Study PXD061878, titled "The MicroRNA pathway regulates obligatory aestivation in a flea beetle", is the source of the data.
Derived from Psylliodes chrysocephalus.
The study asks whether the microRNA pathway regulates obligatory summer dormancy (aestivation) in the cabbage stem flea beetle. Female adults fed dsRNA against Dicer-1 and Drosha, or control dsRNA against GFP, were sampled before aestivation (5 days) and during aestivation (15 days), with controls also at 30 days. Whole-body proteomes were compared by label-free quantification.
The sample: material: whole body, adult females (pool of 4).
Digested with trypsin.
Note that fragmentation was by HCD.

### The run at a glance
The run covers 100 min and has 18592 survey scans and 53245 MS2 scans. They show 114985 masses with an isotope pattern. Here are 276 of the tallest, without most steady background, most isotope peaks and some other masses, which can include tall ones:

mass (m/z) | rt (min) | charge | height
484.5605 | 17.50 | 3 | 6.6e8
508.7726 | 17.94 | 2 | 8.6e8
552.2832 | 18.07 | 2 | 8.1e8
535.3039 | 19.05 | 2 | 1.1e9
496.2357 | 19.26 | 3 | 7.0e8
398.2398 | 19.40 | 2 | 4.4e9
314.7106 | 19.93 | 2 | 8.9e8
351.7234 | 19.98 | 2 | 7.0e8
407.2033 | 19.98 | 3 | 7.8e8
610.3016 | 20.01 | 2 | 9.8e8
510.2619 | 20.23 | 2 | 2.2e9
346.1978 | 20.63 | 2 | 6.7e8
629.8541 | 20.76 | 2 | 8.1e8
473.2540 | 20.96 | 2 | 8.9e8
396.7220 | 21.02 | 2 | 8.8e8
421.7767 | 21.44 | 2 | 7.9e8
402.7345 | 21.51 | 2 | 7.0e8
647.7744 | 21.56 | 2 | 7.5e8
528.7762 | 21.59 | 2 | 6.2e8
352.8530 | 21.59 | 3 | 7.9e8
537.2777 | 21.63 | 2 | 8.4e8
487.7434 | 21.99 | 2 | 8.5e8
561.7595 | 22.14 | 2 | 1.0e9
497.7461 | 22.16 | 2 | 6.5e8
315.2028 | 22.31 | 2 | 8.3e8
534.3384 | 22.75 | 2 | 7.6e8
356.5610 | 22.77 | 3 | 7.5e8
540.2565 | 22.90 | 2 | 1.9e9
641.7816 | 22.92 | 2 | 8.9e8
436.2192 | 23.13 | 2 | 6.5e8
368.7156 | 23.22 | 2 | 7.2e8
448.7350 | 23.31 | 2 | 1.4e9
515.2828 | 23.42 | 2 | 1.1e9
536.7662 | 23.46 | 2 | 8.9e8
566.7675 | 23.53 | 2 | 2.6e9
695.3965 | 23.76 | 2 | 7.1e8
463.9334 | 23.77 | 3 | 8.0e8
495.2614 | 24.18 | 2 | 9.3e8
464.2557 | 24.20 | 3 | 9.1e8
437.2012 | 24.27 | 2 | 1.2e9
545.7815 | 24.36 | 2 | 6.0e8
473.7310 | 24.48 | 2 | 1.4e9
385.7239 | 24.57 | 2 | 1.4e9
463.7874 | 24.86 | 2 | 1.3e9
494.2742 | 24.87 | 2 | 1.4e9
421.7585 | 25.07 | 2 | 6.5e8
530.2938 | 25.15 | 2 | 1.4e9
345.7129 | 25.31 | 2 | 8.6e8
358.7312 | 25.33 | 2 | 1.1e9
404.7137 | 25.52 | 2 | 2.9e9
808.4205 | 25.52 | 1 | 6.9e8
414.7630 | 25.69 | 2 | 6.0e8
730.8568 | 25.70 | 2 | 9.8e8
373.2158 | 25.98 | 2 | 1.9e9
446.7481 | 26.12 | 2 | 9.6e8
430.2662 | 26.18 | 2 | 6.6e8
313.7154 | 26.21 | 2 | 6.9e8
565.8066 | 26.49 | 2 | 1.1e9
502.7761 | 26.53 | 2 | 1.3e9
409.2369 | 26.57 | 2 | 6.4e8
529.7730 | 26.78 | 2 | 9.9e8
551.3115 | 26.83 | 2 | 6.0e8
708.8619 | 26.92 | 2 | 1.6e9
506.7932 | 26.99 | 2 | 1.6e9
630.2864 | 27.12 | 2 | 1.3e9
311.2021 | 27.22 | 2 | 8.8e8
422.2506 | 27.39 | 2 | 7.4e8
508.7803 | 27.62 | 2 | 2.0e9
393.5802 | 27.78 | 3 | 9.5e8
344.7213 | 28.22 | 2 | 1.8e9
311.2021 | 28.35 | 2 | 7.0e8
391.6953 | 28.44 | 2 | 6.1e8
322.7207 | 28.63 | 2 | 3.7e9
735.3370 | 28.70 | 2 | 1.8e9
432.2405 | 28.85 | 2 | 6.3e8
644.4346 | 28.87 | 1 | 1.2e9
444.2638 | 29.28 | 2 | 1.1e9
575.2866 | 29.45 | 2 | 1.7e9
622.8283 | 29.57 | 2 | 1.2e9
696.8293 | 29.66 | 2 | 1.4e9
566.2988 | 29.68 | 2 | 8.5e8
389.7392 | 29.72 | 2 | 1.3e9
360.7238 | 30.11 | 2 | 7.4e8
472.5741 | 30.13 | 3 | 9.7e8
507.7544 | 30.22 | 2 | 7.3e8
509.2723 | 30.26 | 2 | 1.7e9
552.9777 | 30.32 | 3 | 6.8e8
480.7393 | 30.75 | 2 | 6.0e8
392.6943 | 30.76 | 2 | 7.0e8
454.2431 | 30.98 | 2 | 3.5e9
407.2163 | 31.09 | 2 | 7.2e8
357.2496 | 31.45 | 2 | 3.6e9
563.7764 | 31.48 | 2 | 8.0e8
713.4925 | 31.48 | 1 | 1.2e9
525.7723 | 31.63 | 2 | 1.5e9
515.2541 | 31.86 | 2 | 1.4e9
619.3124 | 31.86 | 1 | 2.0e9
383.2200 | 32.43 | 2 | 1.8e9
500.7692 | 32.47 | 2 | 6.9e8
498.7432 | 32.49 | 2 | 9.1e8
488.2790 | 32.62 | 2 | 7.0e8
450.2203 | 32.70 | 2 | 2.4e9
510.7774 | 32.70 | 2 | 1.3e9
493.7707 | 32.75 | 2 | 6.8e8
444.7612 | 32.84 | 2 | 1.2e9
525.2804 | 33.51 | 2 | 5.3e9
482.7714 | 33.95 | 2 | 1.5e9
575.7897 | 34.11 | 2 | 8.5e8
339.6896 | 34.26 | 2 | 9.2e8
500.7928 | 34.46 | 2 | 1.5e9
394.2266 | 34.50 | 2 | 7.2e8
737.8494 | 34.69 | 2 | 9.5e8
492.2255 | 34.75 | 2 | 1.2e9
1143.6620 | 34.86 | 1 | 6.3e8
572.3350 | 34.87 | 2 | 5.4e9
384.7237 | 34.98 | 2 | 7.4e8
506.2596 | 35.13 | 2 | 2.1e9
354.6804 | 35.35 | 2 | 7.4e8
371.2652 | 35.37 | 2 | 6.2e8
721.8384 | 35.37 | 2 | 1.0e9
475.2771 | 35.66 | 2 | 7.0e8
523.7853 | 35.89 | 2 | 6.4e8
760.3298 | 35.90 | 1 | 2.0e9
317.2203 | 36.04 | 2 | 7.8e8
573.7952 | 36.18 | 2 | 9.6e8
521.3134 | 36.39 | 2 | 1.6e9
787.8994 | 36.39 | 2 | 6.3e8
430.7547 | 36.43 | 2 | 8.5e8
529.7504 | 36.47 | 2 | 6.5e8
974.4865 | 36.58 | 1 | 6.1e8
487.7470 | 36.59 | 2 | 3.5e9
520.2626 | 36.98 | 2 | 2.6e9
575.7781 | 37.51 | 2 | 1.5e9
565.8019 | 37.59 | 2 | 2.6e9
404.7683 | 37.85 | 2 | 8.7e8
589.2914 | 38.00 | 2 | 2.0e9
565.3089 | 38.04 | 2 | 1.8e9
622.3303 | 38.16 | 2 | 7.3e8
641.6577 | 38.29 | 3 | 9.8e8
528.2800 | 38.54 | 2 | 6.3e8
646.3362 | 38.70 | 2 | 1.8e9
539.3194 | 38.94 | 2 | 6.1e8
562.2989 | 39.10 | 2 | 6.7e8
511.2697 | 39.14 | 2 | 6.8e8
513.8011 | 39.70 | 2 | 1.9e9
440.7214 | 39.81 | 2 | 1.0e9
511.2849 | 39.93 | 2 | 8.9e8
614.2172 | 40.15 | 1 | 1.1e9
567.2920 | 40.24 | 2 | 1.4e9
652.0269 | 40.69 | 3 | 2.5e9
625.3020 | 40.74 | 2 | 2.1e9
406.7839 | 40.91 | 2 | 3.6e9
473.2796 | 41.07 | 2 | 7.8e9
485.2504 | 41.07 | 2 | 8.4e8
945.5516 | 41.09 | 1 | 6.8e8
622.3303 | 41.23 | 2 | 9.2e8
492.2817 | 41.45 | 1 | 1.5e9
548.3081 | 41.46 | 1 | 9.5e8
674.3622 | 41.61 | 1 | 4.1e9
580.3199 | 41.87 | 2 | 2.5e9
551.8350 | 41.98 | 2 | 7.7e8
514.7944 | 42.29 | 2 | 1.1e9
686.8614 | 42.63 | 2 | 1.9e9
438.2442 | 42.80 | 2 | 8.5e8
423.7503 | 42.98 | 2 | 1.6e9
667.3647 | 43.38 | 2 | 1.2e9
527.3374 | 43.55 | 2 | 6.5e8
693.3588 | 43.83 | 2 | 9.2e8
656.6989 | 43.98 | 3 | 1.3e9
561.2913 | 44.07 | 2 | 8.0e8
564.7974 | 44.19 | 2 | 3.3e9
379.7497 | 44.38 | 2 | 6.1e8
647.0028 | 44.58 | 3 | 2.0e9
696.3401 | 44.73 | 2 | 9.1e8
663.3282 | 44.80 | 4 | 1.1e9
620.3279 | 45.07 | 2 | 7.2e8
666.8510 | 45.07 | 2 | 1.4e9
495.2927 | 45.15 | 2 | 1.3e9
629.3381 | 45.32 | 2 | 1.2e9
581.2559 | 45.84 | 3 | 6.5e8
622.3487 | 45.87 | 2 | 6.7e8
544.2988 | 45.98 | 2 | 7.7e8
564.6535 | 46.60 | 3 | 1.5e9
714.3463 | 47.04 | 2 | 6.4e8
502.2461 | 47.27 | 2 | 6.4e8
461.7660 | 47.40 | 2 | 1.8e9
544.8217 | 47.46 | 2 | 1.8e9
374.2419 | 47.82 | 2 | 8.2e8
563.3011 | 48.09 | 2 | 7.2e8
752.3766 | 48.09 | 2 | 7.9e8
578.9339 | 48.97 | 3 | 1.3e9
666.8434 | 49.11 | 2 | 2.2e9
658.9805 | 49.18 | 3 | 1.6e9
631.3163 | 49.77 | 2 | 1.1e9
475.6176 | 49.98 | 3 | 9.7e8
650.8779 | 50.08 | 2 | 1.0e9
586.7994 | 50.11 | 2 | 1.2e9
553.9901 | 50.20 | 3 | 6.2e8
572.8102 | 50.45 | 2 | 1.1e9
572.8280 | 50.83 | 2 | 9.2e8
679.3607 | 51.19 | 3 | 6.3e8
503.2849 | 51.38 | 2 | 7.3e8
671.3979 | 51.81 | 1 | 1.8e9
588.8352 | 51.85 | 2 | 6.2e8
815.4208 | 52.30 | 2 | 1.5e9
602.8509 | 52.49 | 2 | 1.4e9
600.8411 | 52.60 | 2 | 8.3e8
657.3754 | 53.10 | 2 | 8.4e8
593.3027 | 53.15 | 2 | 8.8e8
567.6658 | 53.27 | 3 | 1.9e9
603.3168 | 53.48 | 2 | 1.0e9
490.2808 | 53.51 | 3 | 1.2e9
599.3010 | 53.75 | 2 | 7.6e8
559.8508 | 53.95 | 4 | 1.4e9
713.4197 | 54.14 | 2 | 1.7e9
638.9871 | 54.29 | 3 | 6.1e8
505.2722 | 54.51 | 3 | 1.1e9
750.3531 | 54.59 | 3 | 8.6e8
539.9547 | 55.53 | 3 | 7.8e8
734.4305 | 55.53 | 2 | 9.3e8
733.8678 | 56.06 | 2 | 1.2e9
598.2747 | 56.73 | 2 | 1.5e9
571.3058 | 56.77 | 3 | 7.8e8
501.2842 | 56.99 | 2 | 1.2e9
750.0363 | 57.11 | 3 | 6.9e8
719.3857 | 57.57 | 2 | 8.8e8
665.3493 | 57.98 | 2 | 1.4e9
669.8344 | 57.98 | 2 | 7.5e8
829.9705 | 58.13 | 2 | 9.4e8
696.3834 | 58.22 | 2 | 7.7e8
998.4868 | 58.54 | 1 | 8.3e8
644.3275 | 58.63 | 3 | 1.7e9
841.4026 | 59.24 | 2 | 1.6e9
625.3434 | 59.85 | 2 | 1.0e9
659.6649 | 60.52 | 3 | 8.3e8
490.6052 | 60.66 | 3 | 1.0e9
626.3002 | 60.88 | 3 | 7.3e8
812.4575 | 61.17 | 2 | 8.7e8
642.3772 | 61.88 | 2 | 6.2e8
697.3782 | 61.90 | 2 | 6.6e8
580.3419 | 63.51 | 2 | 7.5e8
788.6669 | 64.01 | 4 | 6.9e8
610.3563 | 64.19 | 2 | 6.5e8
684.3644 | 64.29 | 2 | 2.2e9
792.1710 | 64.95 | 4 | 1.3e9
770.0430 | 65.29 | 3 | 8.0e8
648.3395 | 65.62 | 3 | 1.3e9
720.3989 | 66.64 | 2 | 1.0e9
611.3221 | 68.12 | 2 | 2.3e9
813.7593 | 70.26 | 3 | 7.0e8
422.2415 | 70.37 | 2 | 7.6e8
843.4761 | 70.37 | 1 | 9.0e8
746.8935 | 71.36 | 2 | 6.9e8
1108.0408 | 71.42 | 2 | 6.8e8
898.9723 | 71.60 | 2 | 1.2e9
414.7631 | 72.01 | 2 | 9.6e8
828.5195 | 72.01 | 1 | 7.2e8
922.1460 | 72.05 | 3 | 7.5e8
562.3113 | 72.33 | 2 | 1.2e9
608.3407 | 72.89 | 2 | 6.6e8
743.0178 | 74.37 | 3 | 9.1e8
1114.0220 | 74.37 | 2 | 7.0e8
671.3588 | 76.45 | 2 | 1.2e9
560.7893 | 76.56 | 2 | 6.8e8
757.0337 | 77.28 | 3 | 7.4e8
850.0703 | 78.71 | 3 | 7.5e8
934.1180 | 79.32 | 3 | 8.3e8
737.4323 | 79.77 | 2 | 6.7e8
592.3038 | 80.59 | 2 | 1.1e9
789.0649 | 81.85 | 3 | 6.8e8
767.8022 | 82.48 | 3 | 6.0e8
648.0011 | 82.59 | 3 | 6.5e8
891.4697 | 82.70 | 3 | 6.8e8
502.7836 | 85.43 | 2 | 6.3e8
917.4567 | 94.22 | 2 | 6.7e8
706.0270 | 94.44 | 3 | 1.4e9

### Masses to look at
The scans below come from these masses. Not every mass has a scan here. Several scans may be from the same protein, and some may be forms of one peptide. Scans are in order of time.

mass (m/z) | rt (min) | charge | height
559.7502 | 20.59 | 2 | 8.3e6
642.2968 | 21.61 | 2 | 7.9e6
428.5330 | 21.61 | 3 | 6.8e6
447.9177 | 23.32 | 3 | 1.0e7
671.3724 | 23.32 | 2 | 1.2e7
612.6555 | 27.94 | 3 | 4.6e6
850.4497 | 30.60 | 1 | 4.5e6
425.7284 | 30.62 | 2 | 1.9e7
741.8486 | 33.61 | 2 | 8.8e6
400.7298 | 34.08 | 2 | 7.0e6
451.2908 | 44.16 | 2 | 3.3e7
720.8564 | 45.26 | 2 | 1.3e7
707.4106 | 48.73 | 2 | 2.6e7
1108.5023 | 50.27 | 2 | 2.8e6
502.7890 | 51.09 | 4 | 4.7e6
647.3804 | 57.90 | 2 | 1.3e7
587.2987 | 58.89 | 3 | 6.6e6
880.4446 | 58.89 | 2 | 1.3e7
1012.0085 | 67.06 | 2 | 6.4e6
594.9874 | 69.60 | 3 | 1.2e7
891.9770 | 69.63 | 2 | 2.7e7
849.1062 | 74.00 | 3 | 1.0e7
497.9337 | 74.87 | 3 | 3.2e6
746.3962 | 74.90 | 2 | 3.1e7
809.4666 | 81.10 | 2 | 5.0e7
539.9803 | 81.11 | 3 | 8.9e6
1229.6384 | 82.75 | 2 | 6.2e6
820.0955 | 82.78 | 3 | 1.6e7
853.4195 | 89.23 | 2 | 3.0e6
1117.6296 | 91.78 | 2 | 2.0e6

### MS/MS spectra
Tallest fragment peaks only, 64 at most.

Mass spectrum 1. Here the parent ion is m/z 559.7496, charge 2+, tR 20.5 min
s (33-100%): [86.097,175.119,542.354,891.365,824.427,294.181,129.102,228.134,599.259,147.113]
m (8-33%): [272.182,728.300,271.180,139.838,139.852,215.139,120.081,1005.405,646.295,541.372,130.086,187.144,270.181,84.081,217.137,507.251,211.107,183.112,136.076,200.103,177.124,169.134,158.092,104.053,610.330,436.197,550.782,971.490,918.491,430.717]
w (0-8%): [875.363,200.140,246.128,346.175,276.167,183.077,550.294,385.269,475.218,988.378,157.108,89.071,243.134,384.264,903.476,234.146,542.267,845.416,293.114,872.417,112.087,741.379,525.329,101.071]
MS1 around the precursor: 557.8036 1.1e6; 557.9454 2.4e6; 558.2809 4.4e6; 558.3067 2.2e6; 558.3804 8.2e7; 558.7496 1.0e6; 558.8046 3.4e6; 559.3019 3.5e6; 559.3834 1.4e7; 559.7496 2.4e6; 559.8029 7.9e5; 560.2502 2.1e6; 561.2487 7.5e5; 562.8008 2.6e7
Top candidate: INYEYC[Carbamidomethyl]TR (0.99)
From: Uncharacterized protein (PSYICH_LOCUS14928, A0A9P0GMS7)
Interpreted peaks:
m/z 86.097: imm L/I
m/z 112.087: imm R-17
m/z 136.076: imm Y
m/z 157.108: y1-18
m/z 158.092: y1-17
m/z 175.119: y1
m/z 200.140: a2
m/z 211.107: b2-17
m/z 228.134: b2
m/z 276.167: y2
m/z 436.197: y3
m/z 599.259: y4
m/z 728.300: y5
m/z 891.365: y6
m/z 988.378: y7-17
m/z 1005.405: y7

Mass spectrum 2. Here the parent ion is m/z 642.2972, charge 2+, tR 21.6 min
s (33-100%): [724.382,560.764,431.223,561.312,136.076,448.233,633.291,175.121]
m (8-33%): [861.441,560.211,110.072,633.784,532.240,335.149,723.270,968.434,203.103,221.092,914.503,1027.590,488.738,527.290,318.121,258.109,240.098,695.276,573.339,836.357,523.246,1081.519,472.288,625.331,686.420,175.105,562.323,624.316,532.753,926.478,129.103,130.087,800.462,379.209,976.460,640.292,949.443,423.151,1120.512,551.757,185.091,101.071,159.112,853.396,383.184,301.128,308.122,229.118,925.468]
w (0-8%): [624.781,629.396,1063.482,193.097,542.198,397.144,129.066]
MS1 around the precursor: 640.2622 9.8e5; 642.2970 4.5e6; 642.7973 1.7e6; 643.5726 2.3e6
Top candidate: YGSDHYIIC[Carbamidomethyl]R (0.99)
From: Uncharacterized protein (PSYICH_LOCUS14928, A0A9P0GMS7)
Interpreted peaks:
m/z 110.072: imm H
m/z 136.076: imm Y
m/z 175.121: y1
m/z 193.097: a2
m/z 221.092: b2
m/z 301.128: int(HY)
m/z 308.122: b3
m/z 318.121: y2-17
m/z 335.149: y2
m/z 397.144: int(GSDH)
m/z 423.151: b4
m/z 431.223: y6(2+)
m/z 448.233: y3
m/z 488.738: y7(2+)
m/z 523.246: y8-18(2+)
m/z 542.198: b5-18
m/z 551.757: y9-18(2+)
m/z 560.211: b5
m/z 560.764: y9(2+)
m/z 561.312: y4
m/z 633.291: prec-18(2+)
m/z 633.784: prec-17(2+)
m/z 695.276: a6
m/z 723.270: b6
m/z 724.382: y5
m/z 836.357: b7
m/z 861.441: y6
m/z 949.443: b8
m/z 976.460: y7
m/z 1120.512: y9

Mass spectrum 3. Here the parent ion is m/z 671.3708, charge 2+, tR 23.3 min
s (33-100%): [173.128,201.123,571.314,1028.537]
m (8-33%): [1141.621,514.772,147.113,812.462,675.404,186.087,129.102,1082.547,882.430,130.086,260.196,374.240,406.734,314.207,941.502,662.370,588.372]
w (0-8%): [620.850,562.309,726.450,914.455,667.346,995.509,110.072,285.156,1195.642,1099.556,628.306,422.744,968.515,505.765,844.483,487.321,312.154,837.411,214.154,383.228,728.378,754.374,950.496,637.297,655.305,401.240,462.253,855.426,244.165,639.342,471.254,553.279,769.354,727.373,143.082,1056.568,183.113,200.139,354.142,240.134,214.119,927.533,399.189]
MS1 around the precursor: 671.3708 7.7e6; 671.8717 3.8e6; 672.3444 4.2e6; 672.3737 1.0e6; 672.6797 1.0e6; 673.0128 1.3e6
Top candidate: TVISEHSTINIK (0.99)
From: Uncharacterized protein (PSYICH_LOCUS14928, A0A9P0GMS7)
Interpreted peaks:
m/z 110.072: imm H
m/z 129.102: y1-18
m/z 130.086: y1-17
m/z 147.113: y1
m/z 173.128: a2
m/z 183.113: b2-18
m/z 201.123: b2
m/z 260.196: y2
m/z 314.207: b3
m/z 354.142: int(SEH)
m/z 374.240: y3
m/z 383.228: b4-18
m/z 401.240: b4
m/z 406.734: y7(2+)
m/z 462.253: y8-18(2+)
m/z 471.254: y8(2+)
m/z 487.321: y4
m/z 505.765: y9-18(2+)
m/z 514.772: y9(2+)
m/z 562.309: y10-18(2+)
m/z 571.314: y10(2+)
m/z 588.372: y5
m/z 620.850: y11(2+)
m/z 639.342: a6
m/z 662.370: prec-18(2+)
m/z 667.346: b6
m/z 675.404: y6
m/z 754.374: b7
m/z 812.462: y7
m/z 837.411: b8-18
m/z 855.426: b8
m/z 941.502: y8
m/z 950.496: b9-18
m/z 1028.537: y9
m/z 1082.547: b10
m/z 1141.621: y10
m/z 1195.642: b11

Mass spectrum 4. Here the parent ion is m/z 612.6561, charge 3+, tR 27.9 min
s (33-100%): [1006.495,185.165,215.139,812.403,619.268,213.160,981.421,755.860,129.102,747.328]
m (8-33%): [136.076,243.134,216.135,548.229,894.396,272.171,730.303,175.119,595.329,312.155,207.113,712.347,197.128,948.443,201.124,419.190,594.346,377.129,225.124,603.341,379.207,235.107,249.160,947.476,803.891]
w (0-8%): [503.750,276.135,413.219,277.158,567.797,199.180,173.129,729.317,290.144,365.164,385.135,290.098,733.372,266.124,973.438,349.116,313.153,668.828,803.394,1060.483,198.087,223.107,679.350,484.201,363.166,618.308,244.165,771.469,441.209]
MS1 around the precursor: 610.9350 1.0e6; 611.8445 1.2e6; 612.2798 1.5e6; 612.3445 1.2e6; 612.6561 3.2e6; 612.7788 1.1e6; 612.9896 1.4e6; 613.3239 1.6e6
Top candidate: VIISSDSKPTENYLNR (0.99)
From: Uncharacterized protein (PSYICH_LOCUS14928, A0A9P0GMS7)
Interpreted peaks:
m/z 136.076: imm Y
m/z 175.119: y1
m/z 185.165: a2
m/z 213.160: b2
m/z 290.098: int(SSD)
m/z 377.129: int(SSDS)
m/z 503.750: y8(2+)
m/z 567.797: y9(2+)
m/z 668.828: y11(2+)
m/z 679.350: y5
m/z 712.347: y12(2+)
m/z 755.860: y13(2+)
m/z 803.394: y14-18(2+)
m/z 803.891: y14-17(2+)
m/z 812.403: y14(2+)
m/z 1006.495: y8
Another precursor seems to contribute: ELSFQAEEDR (2+), giving b2 243.134, y2 290.144, y3 419.190, y4 548.229, y5 619.268, y6 747.328, y7 894.396, y8 981.421

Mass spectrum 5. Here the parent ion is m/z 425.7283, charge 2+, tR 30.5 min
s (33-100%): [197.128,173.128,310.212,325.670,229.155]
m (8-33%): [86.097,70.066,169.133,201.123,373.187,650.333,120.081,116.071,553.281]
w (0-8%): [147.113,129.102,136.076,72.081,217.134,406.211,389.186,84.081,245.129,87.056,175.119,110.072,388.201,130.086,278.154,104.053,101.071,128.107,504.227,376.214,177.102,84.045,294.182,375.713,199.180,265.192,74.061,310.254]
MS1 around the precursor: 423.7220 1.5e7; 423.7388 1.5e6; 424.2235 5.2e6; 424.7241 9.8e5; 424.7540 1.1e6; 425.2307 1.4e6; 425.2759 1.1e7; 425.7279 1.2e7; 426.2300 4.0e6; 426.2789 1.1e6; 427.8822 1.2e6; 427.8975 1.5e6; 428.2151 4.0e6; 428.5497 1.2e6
Top candidate: SIPFQMK (0.99)
From: Uncharacterized protein (PSYICH_LOCUS14928, A0A9P0GMS7)
Interpreted peaks:
m/z 70.066: imm P
m/z 84.045: imm Q-17
m/z 84.081: imm K-17
m/z 86.097: imm L/I
m/z 101.071: imm Q
m/z 104.053: imm M
m/z 120.081: imm F
m/z 129.102: y1-18
m/z 130.086: y1-17
m/z 147.113: y1
m/z 173.128: a2
m/z 201.123: b2
m/z 217.134: int(PF-28)
m/z 245.129: int(PF)
m/z 278.154: y2
m/z 325.670: y5(2+)
m/z 373.187: int(PFQ)
m/z 388.201: y3-18
m/z 389.186: y3-17
m/z 406.211: y3
m/z 504.227: int(PFQM)
m/z 553.281: y4
m/z 650.333: y5

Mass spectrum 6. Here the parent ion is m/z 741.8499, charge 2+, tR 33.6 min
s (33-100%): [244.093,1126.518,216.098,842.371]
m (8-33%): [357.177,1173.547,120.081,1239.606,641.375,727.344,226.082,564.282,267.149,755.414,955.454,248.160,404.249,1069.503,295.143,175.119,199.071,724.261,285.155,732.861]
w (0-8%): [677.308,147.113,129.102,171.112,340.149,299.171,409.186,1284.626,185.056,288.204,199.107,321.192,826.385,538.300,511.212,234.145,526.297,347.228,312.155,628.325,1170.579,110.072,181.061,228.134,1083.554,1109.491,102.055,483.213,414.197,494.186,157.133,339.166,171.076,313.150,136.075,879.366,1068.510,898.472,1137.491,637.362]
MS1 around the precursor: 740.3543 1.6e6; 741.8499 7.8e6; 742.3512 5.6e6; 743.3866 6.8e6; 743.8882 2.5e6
Top candidate: NEIGNIDYC[Carbamidomethyl]GVTK (0.99)
From: Uncharacterized protein (PSYICH_LOCUS14928, A0A9P0GMS7)
Interpreted peaks:
m/z 102.055: imm E
m/z 129.102: y1-18
m/z 136.075: imm Y
m/z 147.113: y1
m/z 171.112: int(IG)
m/z 216.098: a2
m/z 226.082: b2-18
m/z 228.134: int(NI)
m/z 244.093: b2
m/z 248.160: y2
m/z 285.155: int(IGN)
m/z 339.166: b3-18
m/z 340.149: b3-17
m/z 347.228: y3
m/z 357.177: b3
m/z 404.249: y4
m/z 414.197: b4
m/z 511.212: b5-17
m/z 564.282: y5
m/z 727.344: y6
m/z 842.371: y7
m/z 955.454: y8
m/z 1069.503: y9
m/z 1109.491: y10-17
m/z 1126.518: y10
m/z 1239.606: y11

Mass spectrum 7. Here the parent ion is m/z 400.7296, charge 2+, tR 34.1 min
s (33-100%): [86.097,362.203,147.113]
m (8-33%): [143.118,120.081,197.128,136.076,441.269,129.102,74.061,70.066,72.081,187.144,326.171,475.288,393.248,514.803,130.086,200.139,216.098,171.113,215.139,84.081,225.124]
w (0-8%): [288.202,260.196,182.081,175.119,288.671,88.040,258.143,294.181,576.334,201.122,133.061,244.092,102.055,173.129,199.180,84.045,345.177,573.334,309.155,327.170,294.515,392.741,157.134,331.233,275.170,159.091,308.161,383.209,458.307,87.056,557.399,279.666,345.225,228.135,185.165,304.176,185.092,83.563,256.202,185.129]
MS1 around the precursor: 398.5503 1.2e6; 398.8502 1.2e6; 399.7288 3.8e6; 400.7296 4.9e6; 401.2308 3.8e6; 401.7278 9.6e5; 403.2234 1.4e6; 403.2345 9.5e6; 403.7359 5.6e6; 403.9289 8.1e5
Top candidate: [Gln->pyro-Glu]-QLTLSQK (0.99)
From: Uncharacterized protein (PSYICH_LOCUS14928, A0A9P0GMS7)
Interpreted peaks:
m/z 74.061: imm T
m/z 84.045: a1
m/z 84.081: imm K-17
m/z 86.097: imm L/I
m/z 129.102: y1-18
m/z 130.086: y1-17
m/z 147.113: y1
m/z 173.129: int(LS-28)
m/z 187.144: int(LT-28)
m/z 197.128: a2
m/z 201.122: int(LS)
m/z 215.139: int(LT)
m/z 216.098: int(SQ)
m/z 225.124: b2
m/z 258.143: y2-17
m/z 275.170: y2
m/z 279.666: y5-18(2+)
m/z 288.671: y5(2+)
m/z 308.161: b3-18
m/z 326.171: b3
m/z 345.177: y3-17
m/z 362.203: y3
m/z 475.288: y4
m/z 576.334: y5

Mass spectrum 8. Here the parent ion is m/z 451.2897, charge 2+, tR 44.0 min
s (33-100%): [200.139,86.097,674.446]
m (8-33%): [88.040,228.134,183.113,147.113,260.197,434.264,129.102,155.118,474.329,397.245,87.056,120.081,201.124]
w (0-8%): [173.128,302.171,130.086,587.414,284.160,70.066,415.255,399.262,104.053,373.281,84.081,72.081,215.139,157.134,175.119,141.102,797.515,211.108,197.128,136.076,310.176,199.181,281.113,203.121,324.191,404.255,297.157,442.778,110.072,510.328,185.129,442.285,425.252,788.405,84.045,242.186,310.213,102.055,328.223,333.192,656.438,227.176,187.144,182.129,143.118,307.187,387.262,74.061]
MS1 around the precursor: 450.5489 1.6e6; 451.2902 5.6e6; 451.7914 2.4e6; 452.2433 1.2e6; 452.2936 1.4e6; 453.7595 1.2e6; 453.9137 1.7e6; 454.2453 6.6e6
Top candidate: NLSLTILK (0.99)
From: Uncharacterized protein (PSYICH_LOCUS14928, A0A9P0GMS7)
Interpreted peaks:
m/z 74.061: imm T
m/z 84.081: imm K-17
m/z 86.097: imm L/I
m/z 87.056: a1
m/z 129.102: y1-18
m/z 130.086: y1-17
m/z 147.113: y1
m/z 173.128: int(LS-28)
m/z 183.113: int(LS-18)
m/z 187.144: int(LT-28)
m/z 197.128: int(LT-18)
m/z 199.181: int(IL-28)
m/z 200.139: a2
m/z 201.124: int(LS)
m/z 211.108: b2-17
m/z 215.139: int(LT)
m/z 227.176: int(IL)
m/z 228.134: b2
m/z 242.186: y2-18
m/z 260.197: y2
m/z 284.160: int(SLT-18)
m/z 297.157: b3-18
m/z 302.171: int(SLT)
m/z 310.213: int(LTI-18)
m/z 328.223: int(LTI)
m/z 373.281: y3
m/z 415.255: int(LSLT)
m/z 442.285: prec-18(2+)
m/z 442.778: prec-17(2+)
m/z 474.329: y4
m/z 587.414: y5
m/z 656.438: y6-18
m/z 674.446: y6

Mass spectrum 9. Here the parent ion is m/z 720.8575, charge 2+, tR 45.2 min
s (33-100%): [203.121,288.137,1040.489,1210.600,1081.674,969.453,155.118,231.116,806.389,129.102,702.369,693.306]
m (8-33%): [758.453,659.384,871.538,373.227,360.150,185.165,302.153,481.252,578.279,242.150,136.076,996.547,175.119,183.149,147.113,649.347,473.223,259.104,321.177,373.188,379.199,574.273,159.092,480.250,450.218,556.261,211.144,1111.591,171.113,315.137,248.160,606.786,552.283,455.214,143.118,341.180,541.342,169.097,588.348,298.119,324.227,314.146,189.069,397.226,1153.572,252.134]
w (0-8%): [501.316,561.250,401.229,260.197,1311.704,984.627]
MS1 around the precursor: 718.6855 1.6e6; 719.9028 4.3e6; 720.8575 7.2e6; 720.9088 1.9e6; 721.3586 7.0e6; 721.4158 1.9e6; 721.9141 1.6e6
Top candidate: VMGLAYLDQESSK (0.99)
From: Uncharacterized protein (PSYICH_LOCUS14928, A0A9P0GMS7)
Interpreted peaks:
m/z 129.102: y1-18
m/z 136.076: imm Y
m/z 143.118: int(GL-28)
m/z 147.113: y1
m/z 171.113: int(GL)
m/z 189.069: int(MG)
m/z 203.121: a2
m/z 231.116: b2
m/z 242.150: int(GLA)
m/z 288.137: b3
m/z 302.153: int(MGL)
m/z 321.177: y3
m/z 373.188: int(MGLA)
m/z 450.218: y4
m/z 561.250: y5-17
m/z 578.279: y5
m/z 693.306: y6
m/z 806.389: y7
m/z 969.453: y8
m/z 1040.489: y9
m/z 1153.572: y10
m/z 1210.600: y11

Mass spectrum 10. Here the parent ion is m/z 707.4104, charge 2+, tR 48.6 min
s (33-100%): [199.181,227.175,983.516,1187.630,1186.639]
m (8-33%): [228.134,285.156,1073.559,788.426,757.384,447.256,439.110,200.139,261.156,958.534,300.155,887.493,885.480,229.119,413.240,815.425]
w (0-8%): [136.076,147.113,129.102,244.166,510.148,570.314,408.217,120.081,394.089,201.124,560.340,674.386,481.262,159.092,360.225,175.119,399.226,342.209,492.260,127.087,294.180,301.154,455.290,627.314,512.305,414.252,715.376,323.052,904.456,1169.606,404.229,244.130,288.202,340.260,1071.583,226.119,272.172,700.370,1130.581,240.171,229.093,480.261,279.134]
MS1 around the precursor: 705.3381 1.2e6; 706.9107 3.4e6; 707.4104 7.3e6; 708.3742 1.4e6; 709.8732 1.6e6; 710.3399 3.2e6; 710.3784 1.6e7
Top candidate: IIIDAVNNLSVNK with an M+1 precursor (0.99)
From: Uncharacterized protein (PSYICH_LOCUS14928, A0A9P0GMS7)
Interpreted peaks:
m/z 129.102: y1-18
m/z 147.113: y1
m/z 199.181: a2
m/z 200.139: int(NL-28)
m/z 201.124: int(LS)
m/z 227.175: b2
m/z 228.134: int(NL)
m/z 229.093: int(NN)
m/z 229.119: int(ID)
m/z 244.130: y2-17
m/z 261.156: y2
m/z 285.156: int(AVN)
m/z 300.155: int(IDA)
m/z 340.260: b3
m/z 360.225: y3
m/z 399.226: int(IDAV)
m/z 413.240: int(IIDA)
m/z 447.256: y4
m/z 455.290: b4
m/z 560.340: y5
m/z 674.386: y6
m/z 788.426: y7
m/z 887.493: y8
m/z 958.534: y9
m/z 1073.559: y10
m/z 1169.606: y11-17
m/z 1186.639: y11

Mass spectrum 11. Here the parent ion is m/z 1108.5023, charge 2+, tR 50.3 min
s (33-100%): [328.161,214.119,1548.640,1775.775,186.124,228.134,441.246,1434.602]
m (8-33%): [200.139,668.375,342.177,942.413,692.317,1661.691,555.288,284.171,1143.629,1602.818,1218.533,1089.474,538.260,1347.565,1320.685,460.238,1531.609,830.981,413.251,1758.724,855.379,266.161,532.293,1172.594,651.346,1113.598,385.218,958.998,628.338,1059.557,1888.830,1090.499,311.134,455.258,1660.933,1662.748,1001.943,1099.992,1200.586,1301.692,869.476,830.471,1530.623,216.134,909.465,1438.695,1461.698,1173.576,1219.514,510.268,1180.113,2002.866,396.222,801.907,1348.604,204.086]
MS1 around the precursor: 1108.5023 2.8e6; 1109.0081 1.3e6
Top candidate: NVNININSEEFSYC[Carbamidomethyl]FTHK (0.90)
From: Uncharacterized protein (PSYICH_LOCUS14928, A0A9P0GMS7)
Interpreted peaks:
m/z 186.124: a2
m/z 200.139: int(NI-28)
m/z 214.119: b2
m/z 228.134: int(NI)
m/z 266.161: y2-18
m/z 284.171: y2
m/z 311.134: b3-17
m/z 328.161: b3
m/z 342.177: int(NIN)
m/z 385.218: y3
m/z 413.251: a4
m/z 441.246: b4
m/z 455.258: int(NINI)
m/z 532.293: y4
m/z 538.260: b5-17
m/z 555.288: b5
m/z 651.346: b6-17
m/z 668.375: b6
m/z 692.317: y5
m/z 855.379: y6
m/z 942.413: y7
m/z 1001.943: y16(2+)
m/z 1089.474: y8
m/z 1099.992: prec-17(2+)
m/z 1218.533: y9
m/z 1347.565: y10
m/z 1434.602: y11
m/z 1530.623: y12-18
m/z 1531.609: y12-17
m/z 1548.640: y12
m/z 1758.724: y14-17
m/z 1775.775: y14
m/z 1888.830: y15

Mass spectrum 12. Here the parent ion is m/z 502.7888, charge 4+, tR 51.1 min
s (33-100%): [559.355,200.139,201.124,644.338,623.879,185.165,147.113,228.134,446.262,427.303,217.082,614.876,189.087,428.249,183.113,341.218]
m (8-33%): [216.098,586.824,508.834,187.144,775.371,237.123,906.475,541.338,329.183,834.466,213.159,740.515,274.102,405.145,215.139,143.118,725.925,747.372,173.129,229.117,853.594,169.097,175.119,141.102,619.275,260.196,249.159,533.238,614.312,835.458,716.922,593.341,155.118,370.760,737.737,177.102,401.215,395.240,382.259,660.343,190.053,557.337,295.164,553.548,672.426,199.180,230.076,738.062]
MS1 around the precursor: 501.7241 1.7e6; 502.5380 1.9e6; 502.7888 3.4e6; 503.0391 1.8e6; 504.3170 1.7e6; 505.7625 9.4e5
Top candidate: NLISEGFETYIVRPIKK with an M+1 precursor (0.99)
From: Uncharacterized protein (PSYICH_LOCUS14928, A0A9P0GMS7)
Interpreted peaks:
m/z 147.113: y1
m/z 200.139: a2
m/z 228.134: b2
m/z 274.102: int(SEG)
m/z 341.218: b3
m/z 370.760: y6(2+)
m/z 427.303: y7(2+)
m/z 428.249: b4
m/z 508.834: y8(2+)
m/z 559.355: y9(2+)
m/z 614.312: b6
m/z 614.876: y10-18(2+)
m/z 623.879: y10(2+)
m/z 716.922: y12-18(2+)
m/z 725.925: y12(2+)
m/z 740.515: y6
m/z 853.594: y7

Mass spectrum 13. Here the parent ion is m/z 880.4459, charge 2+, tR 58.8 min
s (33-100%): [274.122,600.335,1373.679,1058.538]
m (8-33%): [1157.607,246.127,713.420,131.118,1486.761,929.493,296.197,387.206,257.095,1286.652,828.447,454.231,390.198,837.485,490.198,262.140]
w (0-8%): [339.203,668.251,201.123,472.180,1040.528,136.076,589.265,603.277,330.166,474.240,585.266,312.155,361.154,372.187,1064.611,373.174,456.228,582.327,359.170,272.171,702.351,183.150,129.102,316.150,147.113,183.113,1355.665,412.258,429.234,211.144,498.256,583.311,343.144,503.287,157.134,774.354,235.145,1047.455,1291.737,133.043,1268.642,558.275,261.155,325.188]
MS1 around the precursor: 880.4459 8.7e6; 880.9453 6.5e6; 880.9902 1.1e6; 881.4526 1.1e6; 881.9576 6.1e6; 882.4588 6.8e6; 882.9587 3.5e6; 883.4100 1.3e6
Top candidate: LC[Carbamidomethyl]ISEVETDLPLQDK (0.99)
From: Uncharacterized protein (PSYICH_LOCUS14928, A0A9P0GMS7)
Interpreted peaks:
m/z 129.102: y1-18
m/z 133.043: imm C(cam)
m/z 147.113: y1
m/z 183.113: int(IS-18)
m/z 183.150: int(LP-28)
m/z 201.123: int(IS)
m/z 211.144: int(LP)
m/z 246.127: a2
m/z 262.140: y2
m/z 274.122: b2
m/z 312.155: int(ISE-18)
m/z 316.150: int(SEV)
m/z 330.166: int(ISE)
m/z 339.203: int(PLQ)
m/z 343.144: int(C[Carbamidomethyl]IS-18)
m/z 361.154: int(C[Carbamidomethyl]IS)
m/z 372.187: y3-18
m/z 373.174: y3-17
m/z 387.206: b3
m/z 390.198: y3
m/z 429.234: int(ISEV)
m/z 454.231: int(PLQD)
m/z 456.228: b4-18
m/z 474.240: b4
m/z 490.198: int(C[Carbamidomethyl]ISE)
m/z 503.287: y4
m/z 582.327: y5-18
m/z 583.311: y5-17
m/z 585.266: b5-18
m/z 600.335: y5
m/z 603.277: b5
m/z 702.351: b6
m/z 713.420: y6
m/z 828.447: y7
m/z 929.493: y8
m/z 1040.528: y9-18
m/z 1058.538: y9
m/z 1157.607: y10
m/z 1268.642: y11-18
m/z 1286.652: y11
m/z 1355.665: y12-18
m/z 1373.679: y12
m/z 1486.761: y13

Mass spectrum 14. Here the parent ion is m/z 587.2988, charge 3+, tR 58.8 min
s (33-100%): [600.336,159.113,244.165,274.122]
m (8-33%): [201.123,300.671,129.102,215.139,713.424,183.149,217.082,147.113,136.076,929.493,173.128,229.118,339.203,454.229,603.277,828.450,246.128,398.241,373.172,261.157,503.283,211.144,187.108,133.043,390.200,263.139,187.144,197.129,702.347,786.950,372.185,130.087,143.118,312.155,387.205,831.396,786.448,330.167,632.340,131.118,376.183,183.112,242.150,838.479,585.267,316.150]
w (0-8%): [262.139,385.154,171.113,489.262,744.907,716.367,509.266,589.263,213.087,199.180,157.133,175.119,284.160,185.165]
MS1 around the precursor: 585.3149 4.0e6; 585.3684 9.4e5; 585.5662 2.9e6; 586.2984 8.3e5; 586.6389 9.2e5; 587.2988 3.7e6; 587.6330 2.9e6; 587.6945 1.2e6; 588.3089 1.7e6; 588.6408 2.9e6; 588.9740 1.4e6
The same neutral mass as scan 13, in a different charge state and at about the same time. The peaks in common include that scan's y1, y2, y3, y4, y5, y6, y7 and y8.
Top candidate: LC[Carbamidomethyl]ISEVETDLPLQDK (0.99)
From: Uncharacterized protein (PSYICH_LOCUS14928, A0A9P0GMS7)
Interpreted peaks:
m/z 129.102: y1-18
m/z 130.087: y1-17
m/z 133.043: imm C(cam)
m/z 147.113: y1
m/z 246.128: a2
m/z 262.139: y2
m/z 274.122: b2
m/z 300.671: y5(2+)
m/z 312.155: int(ISE-18)
m/z 316.150: int(SEV)
m/z 330.167: int(ISE)
m/z 339.203: int(PLQ)
m/z 372.185: y3-18
m/z 373.172: y3-17
m/z 387.205: b3
m/z 390.200: y3
m/z 454.229: int(PLQD)
m/z 503.283: y4
m/z 585.267: b5-18
m/z 600.336: y5
m/z 603.277: b5
m/z 702.347: b6
m/z 713.424: y6
m/z 828.450: y7
m/z 831.396: b7
m/z 929.493: y8

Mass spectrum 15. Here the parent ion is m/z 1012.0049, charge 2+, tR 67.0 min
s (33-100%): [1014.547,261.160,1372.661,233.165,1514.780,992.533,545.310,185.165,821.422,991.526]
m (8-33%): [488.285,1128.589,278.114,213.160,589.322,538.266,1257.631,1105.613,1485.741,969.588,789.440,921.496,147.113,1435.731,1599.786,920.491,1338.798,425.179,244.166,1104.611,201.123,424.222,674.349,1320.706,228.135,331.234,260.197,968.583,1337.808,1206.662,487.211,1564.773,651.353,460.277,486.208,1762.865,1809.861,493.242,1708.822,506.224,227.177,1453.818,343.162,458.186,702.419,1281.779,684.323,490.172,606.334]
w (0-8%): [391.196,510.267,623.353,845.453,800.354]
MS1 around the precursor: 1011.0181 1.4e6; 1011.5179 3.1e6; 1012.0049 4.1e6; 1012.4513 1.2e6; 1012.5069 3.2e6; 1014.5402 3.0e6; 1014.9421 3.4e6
Top candidate: IFYNLDENPQSIEEALK (0.99)
From: Uncharacterized protein (PSYICH_LOCUS14928, A0A9P0GMS7)
Interpreted peaks:
m/z 147.113: y1
m/z 201.123: int(SI)
m/z 228.135: int(NL)
m/z 233.165: a2
m/z 260.197: y2
m/z 261.160: b2
m/z 278.114: int(YN)
m/z 331.234: y3
m/z 343.162: int(NLD)
m/z 391.196: int(YNL)
m/z 424.222: b3
m/z 425.179: int(FYN)
m/z 460.277: y4
m/z 506.224: int(YNLD)
m/z 510.267: a4
m/z 538.266: b4
m/z 589.322: y5
m/z 623.353: a5
m/z 651.353: b5
m/z 684.323: int(PQSIEE)
m/z 789.440: y7
m/z 1014.547: y9
m/z 1128.589: y10
m/z 1257.631: y11
m/z 1372.661: y12
m/z 1485.741: y13
m/z 1599.786: y14
m/z 1762.865: y15
Another precursor seems to contribute: VITGSEDNTIAVFEGPPFK (2+), giving b2 213.160, y4 488.285, y5 545.310, y6 674.349, y7 821.422, y8 920.491, y9 991.526, y10 1104.611

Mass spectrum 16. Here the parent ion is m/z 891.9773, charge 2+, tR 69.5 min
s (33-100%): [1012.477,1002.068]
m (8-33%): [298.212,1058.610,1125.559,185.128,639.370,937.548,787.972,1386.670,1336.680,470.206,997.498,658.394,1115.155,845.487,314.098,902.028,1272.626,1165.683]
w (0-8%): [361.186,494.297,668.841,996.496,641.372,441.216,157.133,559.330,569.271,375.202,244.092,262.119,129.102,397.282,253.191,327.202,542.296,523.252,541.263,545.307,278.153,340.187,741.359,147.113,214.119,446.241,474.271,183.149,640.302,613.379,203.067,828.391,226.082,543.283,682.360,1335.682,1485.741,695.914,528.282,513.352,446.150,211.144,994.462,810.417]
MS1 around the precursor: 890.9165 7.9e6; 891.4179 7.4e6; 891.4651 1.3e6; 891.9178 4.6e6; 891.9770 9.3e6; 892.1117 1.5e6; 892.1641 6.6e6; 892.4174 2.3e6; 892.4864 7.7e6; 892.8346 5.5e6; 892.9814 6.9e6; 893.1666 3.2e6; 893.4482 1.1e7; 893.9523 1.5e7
Top candidate: ALLVNFIPSSTGIC[Carbamidomethyl]YK (0.99)
From: Uncharacterized protein (PSYICH_LOCUS14928, A0A9P0GMS7)
Interpreted peaks:
m/z 129.102: y1-18
m/z 147.113: y1
m/z 157.133: a2
m/z 183.149: int(IP-28)
m/z 185.128: b2
m/z 211.144: int(IP)
m/z 214.119: int(VN)
m/z 262.119: int(NF)
m/z 298.212: b3
m/z 327.202: int(LVN)
m/z 361.186: int(VNF)
m/z 375.202: int(NFI)
m/z 397.282: b4
m/z 470.206: y3
m/z 474.271: int(LVNF)
m/z 494.297: b5-17
m/z 658.394: b6
m/z 741.359: y6
m/z 828.391: y7
m/z 937.548: b9-18
m/z 994.462: y9-18
m/z 1012.477: y9
m/z 1125.559: y10
m/z 1272.626: y11
m/z 1386.670: y12
m/z 1485.741: y13

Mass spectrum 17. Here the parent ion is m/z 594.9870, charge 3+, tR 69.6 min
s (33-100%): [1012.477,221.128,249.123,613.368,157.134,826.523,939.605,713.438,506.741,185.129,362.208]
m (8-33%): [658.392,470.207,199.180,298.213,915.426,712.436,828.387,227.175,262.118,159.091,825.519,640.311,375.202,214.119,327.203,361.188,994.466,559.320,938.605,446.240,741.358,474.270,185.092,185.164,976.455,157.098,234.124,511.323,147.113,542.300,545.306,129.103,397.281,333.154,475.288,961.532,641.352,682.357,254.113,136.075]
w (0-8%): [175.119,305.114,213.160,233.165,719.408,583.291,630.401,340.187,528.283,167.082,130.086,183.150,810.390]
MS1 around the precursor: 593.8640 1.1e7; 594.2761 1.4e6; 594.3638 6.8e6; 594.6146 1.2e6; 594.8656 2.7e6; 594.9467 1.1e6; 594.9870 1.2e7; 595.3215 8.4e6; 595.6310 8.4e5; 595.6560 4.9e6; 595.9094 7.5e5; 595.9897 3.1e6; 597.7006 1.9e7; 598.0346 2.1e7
The same neutral mass as scan 16, in a different charge state and at about the same time. The peaks in common include scan 16's b3, b4, b6, y1, y3, y6, y7 and y9.
Top candidate: ALLVNFIPSSTGIC[Carbamidomethyl]YK (0.99)
From: Uncharacterized protein (PSYICH_LOCUS14928, A0A9P0GMS7)
Interpreted peaks:
m/z 129.103: y1-18
m/z 130.086: y1-17
m/z 136.075: imm Y
m/z 147.113: y1
m/z 157.134: a2
m/z 185.129: b2
m/z 298.213: b3
m/z 327.203: int(LVN)
m/z 361.188: int(VNF)
m/z 375.202: int(NFI)
m/z 397.281: b4
m/z 470.207: y3
m/z 474.270: int(LVNF)
m/z 506.741: y9(2+)
m/z 511.323: b5
m/z 583.291: y4
m/z 630.401: a6
m/z 640.311: y5
m/z 658.392: b6
m/z 741.358: y6
m/z 828.387: y7
m/z 915.426: y8
m/z 994.466: y9-18
m/z 1012.477: y9
Another precursor seems to contribute: TFLIVPELVR (2+), giving y1 175.119, b2 249.123, b3 362.208, b4 475.288, y5 613.368, y6 712.436, y7 825.519, y8 938.605

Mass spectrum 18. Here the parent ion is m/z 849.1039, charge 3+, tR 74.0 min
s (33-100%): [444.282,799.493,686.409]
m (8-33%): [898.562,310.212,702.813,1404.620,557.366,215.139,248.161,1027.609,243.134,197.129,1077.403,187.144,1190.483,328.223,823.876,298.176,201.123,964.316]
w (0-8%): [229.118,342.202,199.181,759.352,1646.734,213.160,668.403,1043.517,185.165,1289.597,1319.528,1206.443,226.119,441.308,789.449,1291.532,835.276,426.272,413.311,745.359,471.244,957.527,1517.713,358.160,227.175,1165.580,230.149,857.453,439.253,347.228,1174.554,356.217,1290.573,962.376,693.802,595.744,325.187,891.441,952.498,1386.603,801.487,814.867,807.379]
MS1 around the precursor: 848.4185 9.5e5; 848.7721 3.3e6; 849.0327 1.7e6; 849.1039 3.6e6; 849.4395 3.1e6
Top candidate: ITIIEDKDDMDDLEVLEIPVTK with an M+1 precursor (0.99)
From: Uncharacterized protein (PSYICH_LOCUS14928, A0A9P0GMS7)
Interpreted peaks:
m/z 185.165: int(VL-28)
m/z 187.144: a2
m/z 197.129: b2-18
m/z 199.181: int(II-28)
m/z 201.123: int(VT)
m/z 213.160: int(VL)
m/z 215.139: b2
m/z 227.175: int(II)
m/z 229.118: int(DL)
m/z 230.149: y2-18
m/z 243.134: int(IE)
m/z 248.161: y2
m/z 298.176: int(PVT)
m/z 310.212: b3-18
m/z 328.223: b3
m/z 342.202: int(LEV)
m/z 347.228: y3
m/z 356.217: int(IIE)
m/z 358.160: int(IED)
m/z 413.311: a4
m/z 426.272: y4-18
m/z 439.253: int(EIPV)
m/z 441.308: b4
m/z 444.282: y4
m/z 471.244: int(IIED)
m/z 557.366: y5
m/z 668.403: y6-18
m/z 686.409: y6
m/z 693.802: b12-18(2+)
m/z 702.813: b12(2+)
m/z 759.352: b13(2+)
m/z 799.493: y7
m/z 814.867: b14-18(2+)
m/z 823.876: b14(2+)
m/z 898.562: y8
m/z 1027.609: y9
m/z 1043.517: b9
m/z 1165.580: y20(2+)
m/z 1289.597: b11
m/z 1386.603: b12-18
m/z 1404.620: b12
m/z 1517.713: b13
m/z 1646.734: b14

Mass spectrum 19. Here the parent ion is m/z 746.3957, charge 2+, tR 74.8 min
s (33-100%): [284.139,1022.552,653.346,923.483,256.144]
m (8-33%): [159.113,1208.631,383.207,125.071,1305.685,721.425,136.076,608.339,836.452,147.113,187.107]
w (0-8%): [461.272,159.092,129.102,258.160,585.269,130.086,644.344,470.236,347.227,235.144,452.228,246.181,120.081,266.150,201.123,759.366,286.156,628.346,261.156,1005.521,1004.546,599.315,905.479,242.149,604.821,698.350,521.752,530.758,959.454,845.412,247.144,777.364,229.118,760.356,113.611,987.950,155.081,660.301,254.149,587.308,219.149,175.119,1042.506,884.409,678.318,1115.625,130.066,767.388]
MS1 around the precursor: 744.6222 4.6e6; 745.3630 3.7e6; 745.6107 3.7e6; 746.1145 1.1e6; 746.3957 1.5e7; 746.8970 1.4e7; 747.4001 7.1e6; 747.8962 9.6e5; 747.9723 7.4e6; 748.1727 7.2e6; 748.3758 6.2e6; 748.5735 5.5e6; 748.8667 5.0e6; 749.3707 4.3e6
Top candidate: SVPWVSDLFNTVK (0.99)
From: Uncharacterized protein (PSYICH_LOCUS14928, A0A9P0GMS7)
Interpreted peaks:
m/z 120.081: imm F
m/z 129.102: y1-18
m/z 130.086: y1-17
m/z 147.113: y1
m/z 159.092: imm W
m/z 159.113: a2
m/z 187.107: b2
m/z 201.123: int(TV)
m/z 229.118: int(DL)
m/z 246.181: y2
m/z 256.144: int(PW-28)
m/z 258.160: int(WV-28)
m/z 266.150: b3-18
m/z 284.139: int(PW)
m/z 286.156: int(WV)
m/z 347.227: y3
m/z 383.207: int(VPW)
m/z 452.228: b4-18
m/z 461.272: y4
m/z 470.236: b4
m/z 585.269: int(PWVSD)
m/z 604.821: y10(2+)
m/z 608.339: y5
m/z 644.344: y11-18(2+)
m/z 653.346: y11(2+)
m/z 698.350: int(PWVSDL)
m/z 721.425: y6
m/z 836.452: y7
m/z 905.479: y8-18
m/z 923.483: y8
m/z 1004.546: y9-18
m/z 1005.521: y9-17
m/z 1022.552: y9
m/z 1208.631: y10
m/z 1305.685: y11

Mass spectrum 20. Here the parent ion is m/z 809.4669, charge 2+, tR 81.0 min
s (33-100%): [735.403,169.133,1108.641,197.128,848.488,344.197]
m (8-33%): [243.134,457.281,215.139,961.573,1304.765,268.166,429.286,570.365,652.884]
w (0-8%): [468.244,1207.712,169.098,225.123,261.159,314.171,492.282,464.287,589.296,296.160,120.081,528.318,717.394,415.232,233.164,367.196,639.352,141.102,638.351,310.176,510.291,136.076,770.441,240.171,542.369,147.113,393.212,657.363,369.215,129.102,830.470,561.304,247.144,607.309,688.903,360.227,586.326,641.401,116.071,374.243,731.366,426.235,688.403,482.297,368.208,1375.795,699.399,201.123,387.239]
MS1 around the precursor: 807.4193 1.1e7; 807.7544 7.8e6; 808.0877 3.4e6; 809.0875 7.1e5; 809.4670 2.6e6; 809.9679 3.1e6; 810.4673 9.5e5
Top candidate: ELAPVFIIPGLTGYK (0.99)
From: Uncharacterized protein (PSYICH_LOCUS14928, A0A9P0GMS7)
Interpreted peaks:
m/z 120.081: imm F
m/z 129.102: y1-18
m/z 136.076: imm Y
m/z 141.102: int(AP-28)
m/z 147.113: y1
m/z 169.098: int(AP)
m/z 169.133: int(PV-28)
m/z 197.128: int(PV)
m/z 215.139: a2
m/z 225.123: b2-18
m/z 233.164: int(FI-28)
m/z 243.134: b2
m/z 247.144: int(VF)
m/z 261.159: int(FI)
m/z 268.166: int(APV)
m/z 296.160: b3-18
m/z 310.176: y2
m/z 314.171: b3
m/z 344.197: int(PVF)
m/z 360.227: int(VFI)
m/z 367.196: y3
m/z 368.208: y7(2+)
m/z 369.215: int(PGLT)
m/z 374.243: int(FII)
m/z 393.212: b4-18
m/z 415.232: int(APVF)
m/z 426.235: int(PGLTG)
m/z 457.281: int(PVFI)
m/z 468.244: y4
m/z 482.297: a5
m/z 492.282: b5-18
m/z 510.291: b5
m/z 570.365: int(PVFII)
m/z 589.296: int(PGLTGY)
m/z 638.351: y6
m/z 639.352: b6-18
m/z 652.884: y12(2+)
m/z 657.363: b6
m/z 688.403: y13(2+)
m/z 688.903: y13(2+) isotope
m/z 717.394: y7-18
m/z 735.403: y7
m/z 770.441: b7
m/z 830.470: y8-18
m/z 848.488: y8
m/z 961.573: y9
m/z 1108.641: y10
m/z 1207.712: y11
m/z 1304.765: y12
m/z 1375.795: y13

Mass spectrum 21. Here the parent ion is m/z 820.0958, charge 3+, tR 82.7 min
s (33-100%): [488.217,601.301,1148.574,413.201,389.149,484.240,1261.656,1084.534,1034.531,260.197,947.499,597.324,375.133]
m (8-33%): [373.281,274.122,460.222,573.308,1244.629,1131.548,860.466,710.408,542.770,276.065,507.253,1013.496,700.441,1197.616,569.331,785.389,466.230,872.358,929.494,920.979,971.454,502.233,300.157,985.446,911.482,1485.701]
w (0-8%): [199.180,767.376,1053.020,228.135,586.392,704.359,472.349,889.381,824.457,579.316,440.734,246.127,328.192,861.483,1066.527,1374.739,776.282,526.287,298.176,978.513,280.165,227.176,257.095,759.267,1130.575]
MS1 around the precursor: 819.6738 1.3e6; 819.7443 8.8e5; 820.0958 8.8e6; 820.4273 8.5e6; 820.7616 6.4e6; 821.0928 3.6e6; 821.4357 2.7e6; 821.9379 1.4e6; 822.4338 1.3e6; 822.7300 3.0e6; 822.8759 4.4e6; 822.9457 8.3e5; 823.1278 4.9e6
Top candidate: IC[Carbamidomethyl]DVIPSLDAILNSSC[Carbamidomethyl]NNVILK (0.99)
From: Uncharacterized protein (PSYICH_LOCUS14928, A0A9P0GMS7)
Interpreted peaks:
m/z 199.180: int(IL-28)
m/z 227.176: int(IL)
m/z 228.135: int(LN)
m/z 246.127: a2
m/z 260.197: y2
m/z 274.122: b2
m/z 276.065: int(C[Carbamidomethyl]D)
m/z 280.165: int(IPS-18)
m/z 298.176: int(IPS)
m/z 300.157: int(LDA)
m/z 373.281: y3
m/z 375.133: int(C[Carbamidomethyl]DV)
m/z 389.149: b3
m/z 413.201: int(PSLD)
m/z 460.222: a4
m/z 472.349: y4
m/z 484.240: int(PSLDA)
m/z 488.217: b4
m/z 573.308: a5
m/z 586.392: y5
m/z 597.324: int(PSLDAI)
m/z 601.301: b5
m/z 700.441: y6
m/z 767.376: b7-18
m/z 785.389: b7
m/z 860.466: y7
m/z 920.979: y17-17(2+)
m/z 929.494: y17(2+)
m/z 947.499: y8
m/z 1013.496: b9
m/z 1034.531: y9
m/z 1066.527: b10-18
m/z 1084.534: b10
m/z 1131.548: y10-17
m/z 1148.574: y10
m/z 1197.616: b11
m/z 1244.629: y11-17
m/z 1261.656: y11
m/z 1374.739: y12

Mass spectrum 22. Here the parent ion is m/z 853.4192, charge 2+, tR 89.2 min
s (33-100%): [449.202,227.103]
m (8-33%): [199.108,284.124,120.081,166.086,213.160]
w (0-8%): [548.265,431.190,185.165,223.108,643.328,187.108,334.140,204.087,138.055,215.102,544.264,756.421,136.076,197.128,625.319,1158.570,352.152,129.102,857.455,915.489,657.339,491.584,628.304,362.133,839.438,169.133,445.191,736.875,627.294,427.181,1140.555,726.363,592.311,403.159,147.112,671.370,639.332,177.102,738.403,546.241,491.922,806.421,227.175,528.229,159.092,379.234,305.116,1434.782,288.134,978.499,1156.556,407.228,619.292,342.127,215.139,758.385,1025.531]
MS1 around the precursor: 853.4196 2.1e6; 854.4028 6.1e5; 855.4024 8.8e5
Top candidate: LVVDDTLTWDVPEGF (0.99)
From: Uncharacterized protein (PSYICH_LOCUS14928, A0A9P0GMS7)
Interpreted peaks:
m/z 120.081: imm F
m/z 159.092: imm W
m/z 166.086: y1
m/z 169.133: int(VP-28)
m/z 185.165: a2
m/z 187.108: int(VD-28)
m/z 197.128: int(VP)
m/z 199.108: int(PE-28)
m/z 213.160: b2
m/z 215.102: int(VD)
m/z 215.139: int(TL)
m/z 223.108: y2
m/z 227.103: int(PE)
m/z 284.124: int(PEG)
m/z 288.134: int(TW)
m/z 334.140: y3-18
m/z 352.152: y3
m/z 403.159: int(TWD)
m/z 431.190: y4-18
m/z 445.191: int(DDTL)
m/z 449.202: y4
m/z 548.265: y5
m/z 625.319: b6-18
m/z 643.328: b6
m/z 738.403: b7-18
m/z 756.421: b7
m/z 857.455: b8
m/z 1025.531: b9-18
m/z 1140.555: b10-18
m/z 1158.570: b10

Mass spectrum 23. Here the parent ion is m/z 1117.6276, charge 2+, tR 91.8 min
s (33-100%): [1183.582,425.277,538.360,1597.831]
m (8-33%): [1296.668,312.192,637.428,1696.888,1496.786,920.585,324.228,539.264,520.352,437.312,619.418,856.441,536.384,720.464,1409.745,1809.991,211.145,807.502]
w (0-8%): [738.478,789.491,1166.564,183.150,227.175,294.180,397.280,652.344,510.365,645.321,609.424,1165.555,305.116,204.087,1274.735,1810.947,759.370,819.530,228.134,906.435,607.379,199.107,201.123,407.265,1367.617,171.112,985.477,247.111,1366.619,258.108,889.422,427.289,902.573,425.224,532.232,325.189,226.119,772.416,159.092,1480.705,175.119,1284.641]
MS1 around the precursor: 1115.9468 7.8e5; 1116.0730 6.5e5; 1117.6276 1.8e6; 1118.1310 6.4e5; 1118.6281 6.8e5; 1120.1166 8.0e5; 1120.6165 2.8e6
Top candidate: TPILLVTSLIPTEGFINFMK (0.99)
From: Uncharacterized protein (PSYICH_LOCUS14928, A0A9P0GMS7)
Interpreted peaks:
m/z 171.112: a2
m/z 183.150: int(PI-28)
m/z 199.107: b2
m/z 201.123: int(VT)
m/z 211.145: int(PI)
m/z 227.175: int(IL)
m/z 228.134: int(IN)
m/z 294.180: b3-18
m/z 312.192: b3
m/z 324.228: int(PIL)
m/z 397.280: a4
m/z 407.265: b4-18
m/z 425.224: y3
m/z 425.277: b4
m/z 427.289: int(LLVT)
m/z 437.312: int(PILL)
m/z 510.365: a5
m/z 520.352: b5-18
m/z 536.384: int(PILLV)
m/z 538.360: b5
m/z 539.264: y4
m/z 619.418: b6-18
m/z 637.428: b6
m/z 645.321: int(PTEGFI)
m/z 652.344: y5
m/z 720.464: b7-18
m/z 738.478: b7
m/z 807.502: b8-18
m/z 856.441: y7
m/z 920.585: b9-18
m/z 985.477: y8
m/z 1166.564: y10-17
m/z 1183.582: y10
m/z 1296.668: y11
m/z 1409.745: y12
m/z 1496.786: y13
m/z 1597.831: y14
m/z 1696.888: y15
m/z 1809.991: y16

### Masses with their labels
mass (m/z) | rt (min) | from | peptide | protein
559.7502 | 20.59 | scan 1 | INYEYC[Carbamidomethyl]TR | Uncharacterized protein (A0A9P0GMS7)
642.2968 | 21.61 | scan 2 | YGSDHYIIC[Carbamidomethyl]R | Uncharacterized protein (A0A9P0GMS7)
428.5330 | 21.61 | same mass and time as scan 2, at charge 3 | YGSDHYIIC[Carbamidomethyl]R | Uncharacterized protein (A0A9P0GMS7)
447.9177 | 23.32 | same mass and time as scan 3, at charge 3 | TVISEHSTINIK | Uncharacterized protein (A0A9P0GMS7)
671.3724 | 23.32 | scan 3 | TVISEHSTINIK | Uncharacterized protein (A0A9P0GMS7)
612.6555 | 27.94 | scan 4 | VIISSDSKPTENYLNR | Uncharacterized protein (A0A9P0GMS7)
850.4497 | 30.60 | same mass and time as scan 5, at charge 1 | SIPFQMK | Uncharacterized protein (A0A9P0GMS7)
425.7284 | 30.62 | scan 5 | SIPFQMK | Uncharacterized protein (A0A9P0GMS7)
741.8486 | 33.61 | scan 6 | NEIGNIDYC[Carbamidomethyl]GVTK | Uncharacterized protein (A0A9P0GMS7)
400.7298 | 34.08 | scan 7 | [Gln->pyro-Glu]-QLTLSQK | Uncharacterized protein (A0A9P0GMS7)
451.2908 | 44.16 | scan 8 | NLSLTILK | Uncharacterized protein (A0A9P0GMS7)
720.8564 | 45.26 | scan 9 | VMGLAYLDQESSK | Uncharacterized protein (A0A9P0GMS7)
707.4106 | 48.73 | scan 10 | IIIDAVNNLSVNK with an M+1 precursor | Uncharacterized protein (A0A9P0GMS7)
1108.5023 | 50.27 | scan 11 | NVNININSEEFSYC[Carbamidomethyl]FTHK | Uncharacterized protein (A0A9P0GMS7)
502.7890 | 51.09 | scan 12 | NLISEGFETYIVRPIKK with an M+1 precursor | Uncharacterized protein (A0A9P0GMS7)
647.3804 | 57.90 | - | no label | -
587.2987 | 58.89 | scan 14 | LC[Carbamidomethyl]ISEVETDLPLQDK | Uncharacterized protein (A0A9P0GMS7)
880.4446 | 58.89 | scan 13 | LC[Carbamidomethyl]ISEVETDLPLQDK | Uncharacterized protein (A0A9P0GMS7)
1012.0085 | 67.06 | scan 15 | IFYNLDENPQSIEEALK | Uncharacterized protein (A0A9P0GMS7)
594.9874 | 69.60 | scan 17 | ALLVNFIPSSTGIC[Carbamidomethyl]YK | Uncharacterized protein (A0A9P0GMS7)
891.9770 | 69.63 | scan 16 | ALLVNFIPSSTGIC[Carbamidomethyl]YK | Uncharacterized protein (A0A9P0GMS7)
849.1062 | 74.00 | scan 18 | ITIIEDKDDMDDLEVLEIPVTK with an M+1 precursor | Uncharacterized protein (A0A9P0GMS7)
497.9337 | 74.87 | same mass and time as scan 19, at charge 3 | SVPWVSDLFNTVK | Uncharacterized protein (A0A9P0GMS7)
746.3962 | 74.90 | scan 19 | SVPWVSDLFNTVK | Uncharacterized protein (A0A9P0GMS7)
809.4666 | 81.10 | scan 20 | ELAPVFIIPGLTGYK | Uncharacterized protein (A0A9P0GMS7)
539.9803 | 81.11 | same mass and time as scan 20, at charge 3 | ELAPVFIIPGLTGYK | Uncharacterized protein (A0A9P0GMS7)
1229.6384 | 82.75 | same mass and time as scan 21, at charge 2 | IC[Carbamidomethyl]DVIPSLDAILNSSC[Carbamidomethyl]NNVILK | Uncharacterized protein (A0A9P0GMS7)
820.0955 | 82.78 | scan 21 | IC[Carbamidomethyl]DVIPSLDAILNSSC[Carbamidomethyl]NNVILK | Uncharacterized protein (A0A9P0GMS7)
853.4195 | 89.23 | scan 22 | LVVDDTLTWDVPEGF | Uncharacterized protein (A0A9P0GMS7)
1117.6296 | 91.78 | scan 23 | TPILLVTSLIPTEGFINFMK | Uncharacterized protein (A0A9P0GMS7)

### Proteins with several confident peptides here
- Scans 1, 2, 3, 4, 5, 6, 7, 8, 9, 10, 11, 12, 13, 14, 15, 16, 17, 18, 19, 20, 21, 22 and 23: 21 peptides of Uncharacterized protein (PSYICH_LOCUS14928, A0A9P0GMS7). These scans cover residues 851-868, 943-964, 994-1000, 1058-1065, 1079-1085, 1130-1144, 1147-1158, 1223-1232, 1258-1270, 1275-1294, 1307-1323, 1325-1332, 1385-1397, 1402-1429, 1600-1616, 1640-1652, 1694-1709, 1782-1797, 1816-1837 and 1892-1906 of its 2132 residues.